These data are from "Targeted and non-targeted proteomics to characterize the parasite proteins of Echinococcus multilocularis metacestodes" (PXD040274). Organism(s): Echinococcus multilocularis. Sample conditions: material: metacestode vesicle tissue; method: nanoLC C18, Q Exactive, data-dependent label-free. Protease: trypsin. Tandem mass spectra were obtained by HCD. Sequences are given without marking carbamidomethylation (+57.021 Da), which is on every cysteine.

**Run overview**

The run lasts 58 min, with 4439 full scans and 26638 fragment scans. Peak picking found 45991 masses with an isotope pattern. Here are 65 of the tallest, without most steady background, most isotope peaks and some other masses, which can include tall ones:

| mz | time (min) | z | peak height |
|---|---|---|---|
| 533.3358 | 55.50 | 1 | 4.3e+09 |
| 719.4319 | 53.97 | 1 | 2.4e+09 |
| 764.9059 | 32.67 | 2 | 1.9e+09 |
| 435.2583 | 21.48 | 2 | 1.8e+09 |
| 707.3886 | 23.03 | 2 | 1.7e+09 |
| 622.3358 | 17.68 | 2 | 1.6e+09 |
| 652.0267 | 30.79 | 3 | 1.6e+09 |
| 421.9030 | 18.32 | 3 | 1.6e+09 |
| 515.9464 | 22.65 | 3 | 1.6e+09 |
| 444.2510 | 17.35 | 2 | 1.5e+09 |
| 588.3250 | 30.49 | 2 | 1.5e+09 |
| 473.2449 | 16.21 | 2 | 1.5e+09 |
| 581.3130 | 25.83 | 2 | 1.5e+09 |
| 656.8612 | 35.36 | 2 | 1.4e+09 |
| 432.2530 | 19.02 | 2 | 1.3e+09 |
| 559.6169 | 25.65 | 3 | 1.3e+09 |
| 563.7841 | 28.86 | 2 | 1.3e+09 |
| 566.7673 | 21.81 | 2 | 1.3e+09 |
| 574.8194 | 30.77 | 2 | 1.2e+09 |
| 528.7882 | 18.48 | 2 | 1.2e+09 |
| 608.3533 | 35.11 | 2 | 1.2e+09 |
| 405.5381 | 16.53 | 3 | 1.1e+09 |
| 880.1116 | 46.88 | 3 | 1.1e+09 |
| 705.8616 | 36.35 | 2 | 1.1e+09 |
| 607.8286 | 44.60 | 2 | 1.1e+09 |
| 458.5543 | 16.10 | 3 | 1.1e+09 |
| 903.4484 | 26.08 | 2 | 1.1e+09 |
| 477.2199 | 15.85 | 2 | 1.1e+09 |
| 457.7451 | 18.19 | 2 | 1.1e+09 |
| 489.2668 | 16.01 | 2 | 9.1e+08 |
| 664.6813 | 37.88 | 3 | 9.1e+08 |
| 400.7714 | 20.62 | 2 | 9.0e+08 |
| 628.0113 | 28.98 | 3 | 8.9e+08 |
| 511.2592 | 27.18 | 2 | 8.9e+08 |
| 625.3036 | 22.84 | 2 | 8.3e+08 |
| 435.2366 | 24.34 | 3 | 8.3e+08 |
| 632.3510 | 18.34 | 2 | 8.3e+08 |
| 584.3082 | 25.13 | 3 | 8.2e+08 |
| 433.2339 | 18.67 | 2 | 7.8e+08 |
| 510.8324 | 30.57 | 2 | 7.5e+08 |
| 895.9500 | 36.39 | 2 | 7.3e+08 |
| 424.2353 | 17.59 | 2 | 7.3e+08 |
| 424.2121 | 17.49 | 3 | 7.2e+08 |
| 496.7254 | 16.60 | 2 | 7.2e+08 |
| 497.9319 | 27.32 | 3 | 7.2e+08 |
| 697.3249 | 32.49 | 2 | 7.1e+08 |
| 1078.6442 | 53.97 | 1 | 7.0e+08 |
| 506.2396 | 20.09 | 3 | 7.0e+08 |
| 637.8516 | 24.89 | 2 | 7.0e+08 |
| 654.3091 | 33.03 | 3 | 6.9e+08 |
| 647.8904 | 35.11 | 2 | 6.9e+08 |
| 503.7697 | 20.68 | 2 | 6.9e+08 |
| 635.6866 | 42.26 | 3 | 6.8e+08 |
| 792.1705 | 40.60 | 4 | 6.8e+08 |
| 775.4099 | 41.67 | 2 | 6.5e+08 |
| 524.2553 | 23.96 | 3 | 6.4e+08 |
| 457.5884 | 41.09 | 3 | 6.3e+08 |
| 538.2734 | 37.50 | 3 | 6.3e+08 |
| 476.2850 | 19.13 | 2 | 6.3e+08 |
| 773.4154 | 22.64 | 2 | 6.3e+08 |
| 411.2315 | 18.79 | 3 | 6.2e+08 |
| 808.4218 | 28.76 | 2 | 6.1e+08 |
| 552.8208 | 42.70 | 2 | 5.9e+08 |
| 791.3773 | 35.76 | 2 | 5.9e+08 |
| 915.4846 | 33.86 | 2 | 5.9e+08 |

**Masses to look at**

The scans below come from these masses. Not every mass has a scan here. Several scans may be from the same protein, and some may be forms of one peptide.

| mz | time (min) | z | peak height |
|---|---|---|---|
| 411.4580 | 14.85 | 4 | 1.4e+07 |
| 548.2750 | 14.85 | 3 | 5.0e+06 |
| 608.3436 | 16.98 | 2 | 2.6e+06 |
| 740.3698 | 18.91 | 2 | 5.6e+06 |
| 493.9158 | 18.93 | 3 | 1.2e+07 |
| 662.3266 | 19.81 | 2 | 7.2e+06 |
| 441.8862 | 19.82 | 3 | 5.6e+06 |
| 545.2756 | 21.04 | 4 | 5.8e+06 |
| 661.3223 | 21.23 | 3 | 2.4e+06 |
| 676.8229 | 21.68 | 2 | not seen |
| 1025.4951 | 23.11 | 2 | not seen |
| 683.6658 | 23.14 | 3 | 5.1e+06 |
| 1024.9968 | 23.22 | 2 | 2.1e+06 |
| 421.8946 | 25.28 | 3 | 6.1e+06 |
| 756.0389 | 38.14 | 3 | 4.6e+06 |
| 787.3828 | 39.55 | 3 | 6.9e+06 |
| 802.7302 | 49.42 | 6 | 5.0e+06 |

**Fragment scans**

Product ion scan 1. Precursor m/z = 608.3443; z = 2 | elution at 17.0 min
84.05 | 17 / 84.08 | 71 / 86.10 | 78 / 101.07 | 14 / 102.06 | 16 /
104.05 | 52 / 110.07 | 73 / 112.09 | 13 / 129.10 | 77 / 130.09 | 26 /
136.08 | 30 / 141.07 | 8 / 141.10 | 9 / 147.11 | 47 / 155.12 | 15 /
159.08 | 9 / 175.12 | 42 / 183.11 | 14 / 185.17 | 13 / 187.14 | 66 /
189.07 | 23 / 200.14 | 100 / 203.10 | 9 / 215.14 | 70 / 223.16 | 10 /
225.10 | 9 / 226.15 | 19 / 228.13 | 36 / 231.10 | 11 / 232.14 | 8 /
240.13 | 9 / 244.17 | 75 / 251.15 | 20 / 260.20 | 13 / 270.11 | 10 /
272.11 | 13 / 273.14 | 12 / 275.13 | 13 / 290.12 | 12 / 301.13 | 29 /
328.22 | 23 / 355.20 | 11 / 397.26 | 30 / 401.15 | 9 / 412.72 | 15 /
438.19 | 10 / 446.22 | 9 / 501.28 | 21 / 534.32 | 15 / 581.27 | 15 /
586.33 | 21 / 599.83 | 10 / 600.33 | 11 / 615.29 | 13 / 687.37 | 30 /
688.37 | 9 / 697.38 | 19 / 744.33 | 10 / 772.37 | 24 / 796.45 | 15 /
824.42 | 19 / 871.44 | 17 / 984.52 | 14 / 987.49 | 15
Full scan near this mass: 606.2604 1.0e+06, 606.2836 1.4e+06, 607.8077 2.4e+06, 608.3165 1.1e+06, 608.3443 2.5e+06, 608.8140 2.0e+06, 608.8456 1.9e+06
What each peak is: 84.05 imm E-H2O | 86.10 imm L/I | 101.07 imm Q | 102.06 imm E | 112.09 imm R-NH3 | 175.12 y1 | 187.14 a2 | 215.14 b2 | 328.22 b3 | 501.28 y8++ | 599.83 precursor-NH3++ | 600.33 precursor-NH3++ iso1 | 772.37 y6-NH3 | 871.44 y7-NH3 | 984.52 y8-NH3
Possible peptides:
  TLLVNQESRR 0.40
Further peaks fit a co-eluting peptide: MGTEVYHHLK, 2+, precursor 607.80. Ions: 147.11 y1 | 189.07 b2 | 260.20 y2 | 290.12 b3 | 397.26 y3 | 534.32 y4 | 697.38 y5

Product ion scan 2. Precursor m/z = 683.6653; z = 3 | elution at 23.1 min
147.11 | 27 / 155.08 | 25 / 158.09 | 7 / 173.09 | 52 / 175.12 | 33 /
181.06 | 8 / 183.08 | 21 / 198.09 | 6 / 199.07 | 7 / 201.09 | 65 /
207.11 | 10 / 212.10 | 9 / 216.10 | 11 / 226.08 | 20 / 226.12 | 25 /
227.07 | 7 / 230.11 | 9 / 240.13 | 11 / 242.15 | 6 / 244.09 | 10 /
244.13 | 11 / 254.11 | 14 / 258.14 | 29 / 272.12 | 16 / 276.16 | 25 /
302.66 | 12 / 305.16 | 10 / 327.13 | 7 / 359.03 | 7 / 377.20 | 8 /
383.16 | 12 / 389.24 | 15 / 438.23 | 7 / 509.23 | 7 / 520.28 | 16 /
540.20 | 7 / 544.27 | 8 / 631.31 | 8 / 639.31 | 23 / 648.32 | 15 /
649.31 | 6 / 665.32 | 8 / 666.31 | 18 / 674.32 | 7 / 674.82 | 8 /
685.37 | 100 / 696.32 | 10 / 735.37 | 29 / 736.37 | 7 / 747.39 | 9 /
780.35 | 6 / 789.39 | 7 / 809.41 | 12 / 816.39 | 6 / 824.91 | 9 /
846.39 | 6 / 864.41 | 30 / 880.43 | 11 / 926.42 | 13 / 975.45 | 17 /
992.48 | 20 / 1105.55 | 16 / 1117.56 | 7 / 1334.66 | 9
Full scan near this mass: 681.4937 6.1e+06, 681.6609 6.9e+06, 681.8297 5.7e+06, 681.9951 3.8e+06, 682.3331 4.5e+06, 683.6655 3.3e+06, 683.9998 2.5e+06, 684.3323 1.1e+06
What each peak is: 147.11 y1 | 173.09 a2 | 183.08 b2-H2O | 198.09 int. SQ-H2O | 201.09 b2 | 212.10 int. TQ-H2O | 216.10 int. SQ | 230.11 int. TQ | 242.15 int. QL | 244.13 a3 | 254.11 b3-H2O | 258.14 y2-H2O | 272.12 b3 | 276.16 y2 | 383.16 b4-H2O | 389.24 y3 | 520.28 y4 | 544.27 y9-H2O++ | 631.31 y5-NH3 | 735.37 y6 | 789.39 y13++ | 816.39 y14-NH3++ | 824.91 y14++ | 864.41 y7 | 880.43 y15-H2O++ | 926.42 b9-H2O | 975.45 y8-NH3 | 992.48 y8 | 1105.55 y9 | 1334.66 y11
Possible peptides:
  EAAEADKTQLQESQMLEK 0.99

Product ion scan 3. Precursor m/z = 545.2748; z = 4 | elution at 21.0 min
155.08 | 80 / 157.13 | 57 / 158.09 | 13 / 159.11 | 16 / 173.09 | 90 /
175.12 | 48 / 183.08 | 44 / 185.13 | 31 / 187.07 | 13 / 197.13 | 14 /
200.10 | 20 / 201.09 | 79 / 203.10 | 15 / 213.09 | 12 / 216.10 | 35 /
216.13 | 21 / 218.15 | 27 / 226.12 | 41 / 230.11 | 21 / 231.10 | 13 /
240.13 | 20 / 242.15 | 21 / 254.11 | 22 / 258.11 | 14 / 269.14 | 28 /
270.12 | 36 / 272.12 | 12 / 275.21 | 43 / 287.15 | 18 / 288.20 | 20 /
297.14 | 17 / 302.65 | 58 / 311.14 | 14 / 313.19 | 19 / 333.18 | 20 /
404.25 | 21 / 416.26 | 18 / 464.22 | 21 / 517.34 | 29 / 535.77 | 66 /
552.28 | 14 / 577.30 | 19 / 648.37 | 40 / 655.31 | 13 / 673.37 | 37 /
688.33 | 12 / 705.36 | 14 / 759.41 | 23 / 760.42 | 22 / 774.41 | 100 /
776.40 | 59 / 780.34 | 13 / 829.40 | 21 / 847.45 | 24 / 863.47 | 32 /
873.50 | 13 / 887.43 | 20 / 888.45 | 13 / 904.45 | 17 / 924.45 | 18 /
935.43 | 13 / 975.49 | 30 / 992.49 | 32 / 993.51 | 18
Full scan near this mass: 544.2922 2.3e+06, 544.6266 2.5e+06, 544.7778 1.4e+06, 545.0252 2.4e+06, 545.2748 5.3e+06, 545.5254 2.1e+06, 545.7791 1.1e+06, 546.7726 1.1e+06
What each peak is: 173.09 a2 | 183.08 b2-H2O | 201.09 b2 | 254.11 b3-H2O | 272.12 b3 | 275.21 y2 | 404.25 y3 | 517.34 y4 | 552.28 y9-NH3++ | 648.37 y5 | 759.41 y6-NH3 | 863.47 y7 | 887.43 b16++ | 975.49 y8-NH3
Possible peptides:
  EAAEADKTQLQESQMLEKK isolated at M+1 0.90

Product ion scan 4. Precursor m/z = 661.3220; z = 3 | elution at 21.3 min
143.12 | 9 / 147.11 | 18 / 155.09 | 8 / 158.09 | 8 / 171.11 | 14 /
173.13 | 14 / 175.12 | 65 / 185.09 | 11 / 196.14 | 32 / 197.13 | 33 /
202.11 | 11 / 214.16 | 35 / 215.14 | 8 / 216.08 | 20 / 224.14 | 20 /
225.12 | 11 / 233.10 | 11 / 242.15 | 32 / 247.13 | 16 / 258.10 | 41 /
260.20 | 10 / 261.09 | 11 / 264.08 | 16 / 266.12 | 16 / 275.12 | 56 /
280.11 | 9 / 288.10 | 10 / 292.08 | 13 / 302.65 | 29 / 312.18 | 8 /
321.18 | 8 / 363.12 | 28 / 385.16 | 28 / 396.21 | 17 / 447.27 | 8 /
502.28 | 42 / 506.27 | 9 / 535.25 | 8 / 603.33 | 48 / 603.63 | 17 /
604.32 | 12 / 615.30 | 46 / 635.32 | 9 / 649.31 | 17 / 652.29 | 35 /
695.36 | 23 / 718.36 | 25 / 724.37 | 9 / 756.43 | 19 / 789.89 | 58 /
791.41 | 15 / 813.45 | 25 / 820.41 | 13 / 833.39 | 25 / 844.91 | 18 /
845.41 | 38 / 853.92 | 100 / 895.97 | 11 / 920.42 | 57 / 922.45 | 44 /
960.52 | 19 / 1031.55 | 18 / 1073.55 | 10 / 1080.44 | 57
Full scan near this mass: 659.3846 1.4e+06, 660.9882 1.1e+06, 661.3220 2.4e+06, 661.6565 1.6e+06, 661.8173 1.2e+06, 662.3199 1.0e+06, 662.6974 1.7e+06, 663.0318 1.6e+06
What each peak is: 158.09 y1-NH3 | 175.12 y1 | 247.13 a2 | 275.12 b2 | 396.21 y6++ | 506.27 y4 | 615.30 y15+++ | 635.32 y5 | 724.37 y12++ | 789.89 y13++ | 791.41 y6 | 844.91 y14-H2O++ | 845.41 y14-NH3++ | 853.92 y14++ | 922.45 y15++ | 1073.55 y9-NH3
Possible peptides:
  HHQMQTQALDRELMSR isolated at M+1 0.99

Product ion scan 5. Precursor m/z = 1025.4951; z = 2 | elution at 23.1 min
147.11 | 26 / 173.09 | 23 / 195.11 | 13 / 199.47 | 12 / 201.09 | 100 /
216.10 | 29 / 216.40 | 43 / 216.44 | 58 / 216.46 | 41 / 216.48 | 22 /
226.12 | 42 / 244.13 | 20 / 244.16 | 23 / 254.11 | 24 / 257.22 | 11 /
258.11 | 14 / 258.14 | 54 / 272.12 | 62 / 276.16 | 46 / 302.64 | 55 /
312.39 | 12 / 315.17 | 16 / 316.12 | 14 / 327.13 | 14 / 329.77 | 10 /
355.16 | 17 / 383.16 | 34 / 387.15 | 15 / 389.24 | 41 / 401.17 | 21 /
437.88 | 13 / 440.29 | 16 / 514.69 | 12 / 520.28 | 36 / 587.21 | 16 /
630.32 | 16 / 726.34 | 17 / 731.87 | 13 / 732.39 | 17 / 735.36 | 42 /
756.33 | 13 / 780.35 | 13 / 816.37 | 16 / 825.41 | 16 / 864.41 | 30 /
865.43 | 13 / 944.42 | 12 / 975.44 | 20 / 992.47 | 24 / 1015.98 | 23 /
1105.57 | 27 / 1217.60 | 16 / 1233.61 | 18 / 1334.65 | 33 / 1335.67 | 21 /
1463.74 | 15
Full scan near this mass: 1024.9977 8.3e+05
What each peak is: 147.11 y1 | 173.09 a2 | 201.09 b2 | 216.10 int. SQ | 244.13 a3 | 254.11 b3-H2O | 258.14 y2-H2O | 272.12 b3 | 276.16 y2 | 315.17 int. ADK | 316.12 int. EAD | 383.16 b4-H2O | 387.15 int. AEAD | 389.24 y3 | 401.17 b4 | 520.28 y4 | 630.32 y5-H2O | 731.87 y12++ | 735.36 y6 | 816.37 b8 | 864.41 y7 | 944.42 b9 | 975.44 y8-NH3 | 992.47 y8 | 1015.98 precursor-H2O++ | 1105.57 y9 | 1233.61 y10 | 1334.65 y11
Possible peptides:
  EAAEADKTQLQESQMLEK isolated at M+1 0.99

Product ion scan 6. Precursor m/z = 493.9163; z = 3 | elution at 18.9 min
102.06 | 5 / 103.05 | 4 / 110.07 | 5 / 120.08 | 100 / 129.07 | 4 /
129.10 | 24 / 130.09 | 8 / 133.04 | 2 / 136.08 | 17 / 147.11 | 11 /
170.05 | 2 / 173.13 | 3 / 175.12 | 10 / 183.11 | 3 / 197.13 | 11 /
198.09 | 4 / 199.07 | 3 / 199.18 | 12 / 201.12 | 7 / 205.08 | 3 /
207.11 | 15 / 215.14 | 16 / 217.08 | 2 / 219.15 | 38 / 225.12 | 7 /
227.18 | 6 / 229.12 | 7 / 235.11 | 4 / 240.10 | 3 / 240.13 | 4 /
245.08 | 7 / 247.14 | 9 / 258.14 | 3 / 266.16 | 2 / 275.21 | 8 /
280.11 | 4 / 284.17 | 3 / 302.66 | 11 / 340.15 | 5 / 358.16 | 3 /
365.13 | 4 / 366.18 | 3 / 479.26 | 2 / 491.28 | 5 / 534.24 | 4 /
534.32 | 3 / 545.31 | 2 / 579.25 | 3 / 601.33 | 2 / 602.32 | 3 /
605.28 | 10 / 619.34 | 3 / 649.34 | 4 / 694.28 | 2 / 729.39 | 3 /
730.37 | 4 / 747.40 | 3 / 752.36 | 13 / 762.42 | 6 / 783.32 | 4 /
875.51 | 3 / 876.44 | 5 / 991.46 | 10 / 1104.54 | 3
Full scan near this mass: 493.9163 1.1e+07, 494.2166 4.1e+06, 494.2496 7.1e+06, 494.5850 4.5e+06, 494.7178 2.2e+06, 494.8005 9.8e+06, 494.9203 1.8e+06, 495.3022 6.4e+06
What each peak is: 102.06 imm E | 120.08 imm F | 129.10 y1-H2O | 130.09 y1-NH3 | 147.11 y1 | 199.07 int. SE-H2O | 201.12 int. VE-CO | 217.08 int. SE | 219.15 a2 | 229.12 int. VE | 240.13 int. EK-H2O | 245.08 int. DE | 247.14 b2 | 258.14 int. EK | 275.21 y2 | 340.15 int. ELD-H2O | 358.16 int. ELD | 491.28 y4 | 601.33 y5-H2O | 602.32 y5-NH3 | 619.34 y5 | 729.39 y6-H2O | 730.37 y6-NH3 | 747.40 y6 | 876.44 y7 | 991.46 y8 | 1104.54 y9
Possible peptides:
  FVELDEQQSEKK 0.99

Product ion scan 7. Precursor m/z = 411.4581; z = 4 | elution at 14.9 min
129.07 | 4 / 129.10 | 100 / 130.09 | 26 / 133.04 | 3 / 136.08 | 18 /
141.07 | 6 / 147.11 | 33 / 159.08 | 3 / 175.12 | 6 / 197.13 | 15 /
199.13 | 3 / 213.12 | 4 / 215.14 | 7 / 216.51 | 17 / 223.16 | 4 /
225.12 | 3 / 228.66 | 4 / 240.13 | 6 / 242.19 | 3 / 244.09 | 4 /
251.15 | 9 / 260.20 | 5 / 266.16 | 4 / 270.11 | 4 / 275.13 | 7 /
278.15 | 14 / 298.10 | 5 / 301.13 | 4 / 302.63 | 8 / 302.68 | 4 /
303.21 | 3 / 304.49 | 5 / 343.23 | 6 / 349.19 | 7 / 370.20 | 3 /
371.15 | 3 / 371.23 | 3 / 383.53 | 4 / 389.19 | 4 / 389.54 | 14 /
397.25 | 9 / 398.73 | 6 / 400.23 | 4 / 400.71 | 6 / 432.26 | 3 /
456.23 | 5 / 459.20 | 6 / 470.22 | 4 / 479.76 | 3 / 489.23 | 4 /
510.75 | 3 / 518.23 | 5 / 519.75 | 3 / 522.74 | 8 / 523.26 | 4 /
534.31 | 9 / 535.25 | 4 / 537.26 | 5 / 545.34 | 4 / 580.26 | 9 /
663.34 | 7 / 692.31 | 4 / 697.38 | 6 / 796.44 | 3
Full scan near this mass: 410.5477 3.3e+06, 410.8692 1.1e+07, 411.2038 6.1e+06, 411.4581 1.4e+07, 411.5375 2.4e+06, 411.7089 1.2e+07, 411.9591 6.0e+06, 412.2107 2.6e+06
What each peak is: 129.10 y1-H2O | 130.09 y1-NH3 | 147.11 y1 | 242.19 b2 | 278.15 y2 | 343.23 a3 | 370.20 b9+++ | 371.23 b3 | 389.19 y3-H2O | 400.71 y6++ | 456.23 y7-H2O++ | 518.23 y4-NH3 | 522.74 y8++ | 535.25 y4 | 580.26 y9++ | 663.34 y5 | 692.31 y11-H2O++
Possible peptides:
  LKELDDEHKQEMK 0.99

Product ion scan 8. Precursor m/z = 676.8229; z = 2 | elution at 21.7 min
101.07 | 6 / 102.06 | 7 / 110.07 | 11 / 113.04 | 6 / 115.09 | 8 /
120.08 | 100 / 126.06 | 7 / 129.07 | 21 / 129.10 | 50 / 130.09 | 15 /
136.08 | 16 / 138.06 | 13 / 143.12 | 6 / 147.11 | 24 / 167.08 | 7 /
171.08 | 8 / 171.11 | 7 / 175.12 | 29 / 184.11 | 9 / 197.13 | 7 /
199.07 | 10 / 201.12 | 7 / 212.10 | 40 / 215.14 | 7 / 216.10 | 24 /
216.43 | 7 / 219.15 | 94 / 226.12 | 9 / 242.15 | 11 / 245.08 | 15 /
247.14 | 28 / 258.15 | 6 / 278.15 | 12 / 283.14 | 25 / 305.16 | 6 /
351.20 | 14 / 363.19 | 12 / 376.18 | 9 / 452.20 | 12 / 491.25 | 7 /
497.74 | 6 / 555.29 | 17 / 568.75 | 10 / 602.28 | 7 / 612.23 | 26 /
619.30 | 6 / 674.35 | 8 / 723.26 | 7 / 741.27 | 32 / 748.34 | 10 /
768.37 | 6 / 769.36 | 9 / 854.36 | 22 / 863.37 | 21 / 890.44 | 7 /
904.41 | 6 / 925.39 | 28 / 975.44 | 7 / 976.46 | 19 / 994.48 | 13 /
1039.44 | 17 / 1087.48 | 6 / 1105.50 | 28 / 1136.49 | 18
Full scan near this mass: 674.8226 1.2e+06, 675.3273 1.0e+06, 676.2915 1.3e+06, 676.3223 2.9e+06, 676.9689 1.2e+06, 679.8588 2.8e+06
What each peak is: 101.07 imm Q | 102.06 imm E | 120.08 imm F | 129.10 y1-H2O | 130.09 y1-NH3 | 147.11 y1 | 219.15 a2 | 247.14 b2 | 258.15 y2-H2O | 363.19 y3 | 376.18 b3 | 491.25 y4 | 602.28 y5-NH3 | 619.30 y5 | 748.34 y6 | 863.37 y7 | 976.46 y8 | 1087.48 y9-H2O | 1105.50 y9
Possible peptides:
  FVELDEQQSEK isolated at M+1 0.99

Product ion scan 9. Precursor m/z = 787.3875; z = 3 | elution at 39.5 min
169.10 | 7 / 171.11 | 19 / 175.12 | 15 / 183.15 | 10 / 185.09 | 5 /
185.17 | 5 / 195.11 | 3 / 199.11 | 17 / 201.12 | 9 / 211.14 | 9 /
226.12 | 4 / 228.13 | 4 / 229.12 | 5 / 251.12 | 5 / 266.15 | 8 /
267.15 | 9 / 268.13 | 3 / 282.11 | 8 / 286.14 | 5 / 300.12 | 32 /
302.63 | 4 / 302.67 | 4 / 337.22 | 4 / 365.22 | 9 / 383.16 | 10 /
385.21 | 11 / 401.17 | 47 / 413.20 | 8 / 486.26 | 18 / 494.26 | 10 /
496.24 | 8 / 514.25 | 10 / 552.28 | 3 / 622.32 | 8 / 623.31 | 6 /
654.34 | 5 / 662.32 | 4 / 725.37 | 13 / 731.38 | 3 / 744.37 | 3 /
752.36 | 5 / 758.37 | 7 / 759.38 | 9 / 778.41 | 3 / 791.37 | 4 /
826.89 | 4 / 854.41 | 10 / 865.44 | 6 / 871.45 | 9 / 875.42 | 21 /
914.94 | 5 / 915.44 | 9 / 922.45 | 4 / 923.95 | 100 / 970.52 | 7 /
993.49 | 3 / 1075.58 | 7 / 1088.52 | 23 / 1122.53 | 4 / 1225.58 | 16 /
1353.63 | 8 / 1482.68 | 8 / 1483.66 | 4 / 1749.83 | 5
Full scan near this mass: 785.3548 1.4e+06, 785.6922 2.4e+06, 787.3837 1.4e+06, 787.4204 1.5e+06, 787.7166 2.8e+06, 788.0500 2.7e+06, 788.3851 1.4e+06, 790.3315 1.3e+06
What each peak is: 169.10 int. PA | 171.11 a2 | 175.12 y1 | 183.15 int. IP-CO | 185.09 int. PS | 195.11 int. PP | 199.11 b2 | 201.12 int. DI-CO | 211.14 int. IP | 229.12 int. DI | 266.15 int. PPA | 268.13 b3-H2O | 282.11 int. PSD-H2O | 286.14 b3 | 300.12 int. PSD | 365.22 int. PPAV | 383.16 b4-H2O | 401.17 b4 | 413.20 int. PSDI | 486.26 a5 | 494.26 int. PPAVE | 496.24 b5-H2O | 514.25 b5 | 622.32 int. PPAVEQ | 654.34 y5 | 662.32 int. PAVEQH | 725.37 y6 | 791.37 y13++ | 826.89 y14++ | 854.41 y7 | 875.42 y15++ | 914.94 y16-H2O++ | 915.44 y16-NH3++ | 923.95 y16++ | 1088.52 y9 | 1225.58 y10 | 1353.63 y11 | 1482.68 y12 | 1749.83 y15
Possible peptides:
  TPSDIPPAVEQHYAEAANFFR 0.90

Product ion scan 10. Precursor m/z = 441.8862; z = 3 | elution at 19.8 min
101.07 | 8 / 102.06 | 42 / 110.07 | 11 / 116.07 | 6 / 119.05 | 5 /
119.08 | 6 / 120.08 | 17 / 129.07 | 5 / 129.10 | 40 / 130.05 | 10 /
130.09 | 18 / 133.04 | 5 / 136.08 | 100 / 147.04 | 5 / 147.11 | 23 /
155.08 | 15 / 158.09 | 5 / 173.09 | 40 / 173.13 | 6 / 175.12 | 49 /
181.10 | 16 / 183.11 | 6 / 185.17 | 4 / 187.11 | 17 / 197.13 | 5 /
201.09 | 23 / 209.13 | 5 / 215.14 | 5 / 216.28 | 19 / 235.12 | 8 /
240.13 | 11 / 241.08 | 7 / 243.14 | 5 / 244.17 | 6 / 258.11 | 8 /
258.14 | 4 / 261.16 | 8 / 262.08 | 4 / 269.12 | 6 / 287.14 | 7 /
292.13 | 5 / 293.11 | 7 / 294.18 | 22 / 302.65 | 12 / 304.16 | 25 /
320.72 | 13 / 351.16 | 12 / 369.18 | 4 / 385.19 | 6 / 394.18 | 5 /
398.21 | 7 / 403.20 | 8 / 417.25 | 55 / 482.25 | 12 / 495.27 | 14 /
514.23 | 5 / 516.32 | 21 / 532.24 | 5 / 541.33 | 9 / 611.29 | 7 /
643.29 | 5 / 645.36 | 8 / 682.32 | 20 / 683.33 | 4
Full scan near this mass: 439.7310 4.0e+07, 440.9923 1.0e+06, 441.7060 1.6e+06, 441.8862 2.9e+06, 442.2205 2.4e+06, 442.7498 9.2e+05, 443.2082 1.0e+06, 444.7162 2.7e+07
What each peak is: 102.06 a1 | 136.08 imm Y | 158.09 y1-NH3 | 175.12 y1 | 209.13 y3++ | 240.13 b2-H2O | 258.14 b2 | 287.14 y2-NH3 | 304.16 y2 | 403.20 b3-H2O | 417.25 y3 | 516.32 y4 | 532.24 b4-H2O | 645.36 y5
Possible peptides:
  EKYEEEVIER 0.99

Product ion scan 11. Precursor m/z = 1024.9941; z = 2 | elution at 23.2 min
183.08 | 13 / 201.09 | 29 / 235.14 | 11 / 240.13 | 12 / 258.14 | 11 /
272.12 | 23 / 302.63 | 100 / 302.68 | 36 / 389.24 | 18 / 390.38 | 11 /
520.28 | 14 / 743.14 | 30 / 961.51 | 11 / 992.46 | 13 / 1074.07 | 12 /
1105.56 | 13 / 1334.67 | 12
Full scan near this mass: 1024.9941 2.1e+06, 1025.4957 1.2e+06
Same neutral mass as scan 2, at another charge and at about the same time. Shared peaks include scan 2's b2, b3, y3, y4, y8, y9 and y11.
What each peak is: 183.08 b2-H2O | 201.09 b2 | 258.14 y2-H2O | 272.12 b3 | 389.24 y3 | 520.28 y4 | 992.46 y8 | 1105.56 y9 | 1334.67 y11
Possible peptides:
  EAAEADKTQLQESQMLEK 0.90

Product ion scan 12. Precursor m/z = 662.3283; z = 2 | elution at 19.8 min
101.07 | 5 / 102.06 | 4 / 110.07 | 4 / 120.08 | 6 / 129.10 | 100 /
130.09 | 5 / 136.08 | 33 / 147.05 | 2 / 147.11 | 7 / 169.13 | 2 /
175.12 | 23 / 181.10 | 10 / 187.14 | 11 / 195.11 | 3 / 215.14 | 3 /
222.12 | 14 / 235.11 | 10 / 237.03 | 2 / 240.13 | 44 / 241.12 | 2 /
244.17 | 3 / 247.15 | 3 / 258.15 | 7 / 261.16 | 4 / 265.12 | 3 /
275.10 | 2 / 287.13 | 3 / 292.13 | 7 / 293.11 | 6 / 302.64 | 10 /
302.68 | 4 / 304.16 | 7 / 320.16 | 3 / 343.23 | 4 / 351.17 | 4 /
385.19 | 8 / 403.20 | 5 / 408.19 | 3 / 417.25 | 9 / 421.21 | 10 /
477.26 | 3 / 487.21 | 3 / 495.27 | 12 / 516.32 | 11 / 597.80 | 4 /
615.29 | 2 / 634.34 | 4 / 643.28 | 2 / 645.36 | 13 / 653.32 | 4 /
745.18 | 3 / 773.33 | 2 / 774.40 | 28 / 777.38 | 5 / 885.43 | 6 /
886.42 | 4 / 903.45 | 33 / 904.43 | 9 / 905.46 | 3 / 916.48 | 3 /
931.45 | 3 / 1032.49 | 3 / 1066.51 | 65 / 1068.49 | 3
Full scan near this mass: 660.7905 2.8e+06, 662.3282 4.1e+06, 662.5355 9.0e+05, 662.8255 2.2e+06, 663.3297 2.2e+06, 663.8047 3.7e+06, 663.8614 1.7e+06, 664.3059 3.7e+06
Same neutral mass as scan 10, at another charge and at about the same time. The peaks in common include that scan's b2, y1, y2, y3, y4 and y5.
What each peak is: 102.06 a1 | 136.08 imm Y | 175.12 y1 | 240.13 b2-H2O | 241.12 b2-NH3 | 258.15 b2 | 265.12 int. YE-CO | 275.10 int. YE-H2O | 287.13 y2-NH3 | 293.11 int. YE | 304.16 y2 | 403.20 b3-H2O | 417.25 y3 | 421.21 b3 | 487.21 int. EEEV | 516.32 y4 | 597.80 y9++ | 645.36 y5 | 653.32 precursor-H2O++ | 774.40 y6 | 885.43 y7-H2O | 886.42 y7-NH3 | 903.45 y7 | 1066.51 y8
Possible peptides:
  EKYEEEVIER 0.99

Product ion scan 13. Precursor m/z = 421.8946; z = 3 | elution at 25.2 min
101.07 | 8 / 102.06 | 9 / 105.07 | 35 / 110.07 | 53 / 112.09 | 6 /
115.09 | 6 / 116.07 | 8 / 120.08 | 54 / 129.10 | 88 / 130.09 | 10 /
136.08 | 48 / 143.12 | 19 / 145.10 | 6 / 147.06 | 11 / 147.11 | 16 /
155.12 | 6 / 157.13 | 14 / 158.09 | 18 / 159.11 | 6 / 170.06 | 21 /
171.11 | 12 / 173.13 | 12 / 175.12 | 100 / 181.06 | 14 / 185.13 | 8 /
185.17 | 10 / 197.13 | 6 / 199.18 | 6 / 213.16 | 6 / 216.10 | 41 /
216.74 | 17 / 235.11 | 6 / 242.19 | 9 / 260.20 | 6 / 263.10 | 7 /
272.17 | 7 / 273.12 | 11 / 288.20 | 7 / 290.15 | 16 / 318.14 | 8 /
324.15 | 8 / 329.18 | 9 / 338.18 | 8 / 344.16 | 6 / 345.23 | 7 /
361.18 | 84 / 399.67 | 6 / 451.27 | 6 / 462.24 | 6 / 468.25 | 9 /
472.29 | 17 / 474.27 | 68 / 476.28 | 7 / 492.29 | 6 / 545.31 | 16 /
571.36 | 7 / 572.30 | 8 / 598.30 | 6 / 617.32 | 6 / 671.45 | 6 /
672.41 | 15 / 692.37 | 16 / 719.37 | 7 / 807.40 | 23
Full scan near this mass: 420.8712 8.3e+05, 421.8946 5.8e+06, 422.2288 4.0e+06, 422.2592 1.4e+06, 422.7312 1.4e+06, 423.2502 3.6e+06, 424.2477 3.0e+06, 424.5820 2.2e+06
What each peak is: 101.07 imm Q | 112.09 imm R-NH3 | 120.08 imm F | 157.13 int. AL-CO | 158.09 y1-NH3 | 175.12 y1 | 185.13 int. AL | 216.10 b2 | 235.11 int. DF-CO | 242.19 int. LK | 263.10 int. DF | 273.12 y2-NH3 | 290.15 y2 | 329.18 b3 | 344.16 y3-NH3 | 361.18 y3 | 462.24 int. KDFA | 468.25 y8++ | 474.27 y4 | 545.31 y5 | 572.30 b5 | 692.37 y6 | 719.37 b6 | 807.40 y7
Possible peptides:
  SQLKDFALADR 0.99

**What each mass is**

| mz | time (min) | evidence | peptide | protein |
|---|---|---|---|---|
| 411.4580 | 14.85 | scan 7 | LKELDDEHKQEMK | STE20 serine:threonine protein kinase (A0A068Y0R9) |
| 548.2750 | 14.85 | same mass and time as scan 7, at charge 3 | LKELDDEHKQEMK | STE20 serine:threonine protein kinase (A0A068Y0R9) |
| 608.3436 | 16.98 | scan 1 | TLLVNQESRR (only a guess) | STE20 serine:threonine protein kinase (A0A068Y0R9), if the peptide is right |
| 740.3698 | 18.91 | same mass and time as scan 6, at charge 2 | FVELDEQQSEKK | STE20 serine:threonine protein kinase (A0A068Y0R9) |
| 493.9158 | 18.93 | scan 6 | FVELDEQQSEKK | STE20 serine:threonine protein kinase (A0A068Y0R9) |
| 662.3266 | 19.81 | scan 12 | EKYEEEVIER | STE20 serine:threonine protein kinase (A0A068Y0R9) |
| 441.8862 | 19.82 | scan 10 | EKYEEEVIER | STE20 serine:threonine protein kinase (A0A068Y0R9) |
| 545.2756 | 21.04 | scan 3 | EAAEADKTQLQESQMLEKK isolated at M+1 | STE20 serine:threonine protein kinase (A0A068Y0R9) |
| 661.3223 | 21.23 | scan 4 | HHQMQTQALDRELMSR isolated at M+1 | STE20 serine:threonine protein kinase (A0A068Y0R9) |
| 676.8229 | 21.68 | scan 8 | FVELDEQQSEK isolated at M+1 | STE20 serine:threonine protein kinase (A0A068Y0R9) |
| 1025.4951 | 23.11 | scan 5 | EAAEADKTQLQESQMLEK isolated at M+1 | STE20 serine:threonine protein kinase (A0A068Y0R9) |
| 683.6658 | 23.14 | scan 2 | EAAEADKTQLQESQMLEK | STE20 serine:threonine protein kinase (A0A068Y0R9) |
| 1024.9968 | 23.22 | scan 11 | EAAEADKTQLQESQMLEK | STE20 serine:threonine protein kinase (A0A068Y0R9) |
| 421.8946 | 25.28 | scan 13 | SQLKDFALADR | STE20 serine:threonine protein kinase (A0A068Y0R9) |
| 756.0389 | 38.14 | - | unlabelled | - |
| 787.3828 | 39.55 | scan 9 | TPSDIPPAVEQHYAEAANFFR | STE20 serine:threonine protein kinase (A0A068Y0R9) |
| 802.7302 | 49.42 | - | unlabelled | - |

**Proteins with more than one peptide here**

- Scans 2, 3, 4, 5, 6, 7, 8, 9, 10, 11, 12 and 13: 9 peptides of STE20 serine:threonine protein kinase (EmuJ_001193000, A0A068Y0R9). These scans cover residues 729-749, 809-819, 835-853, 910-937, 948-960 and 975-984 of its 1040 residues. Scan 1 may belong here too.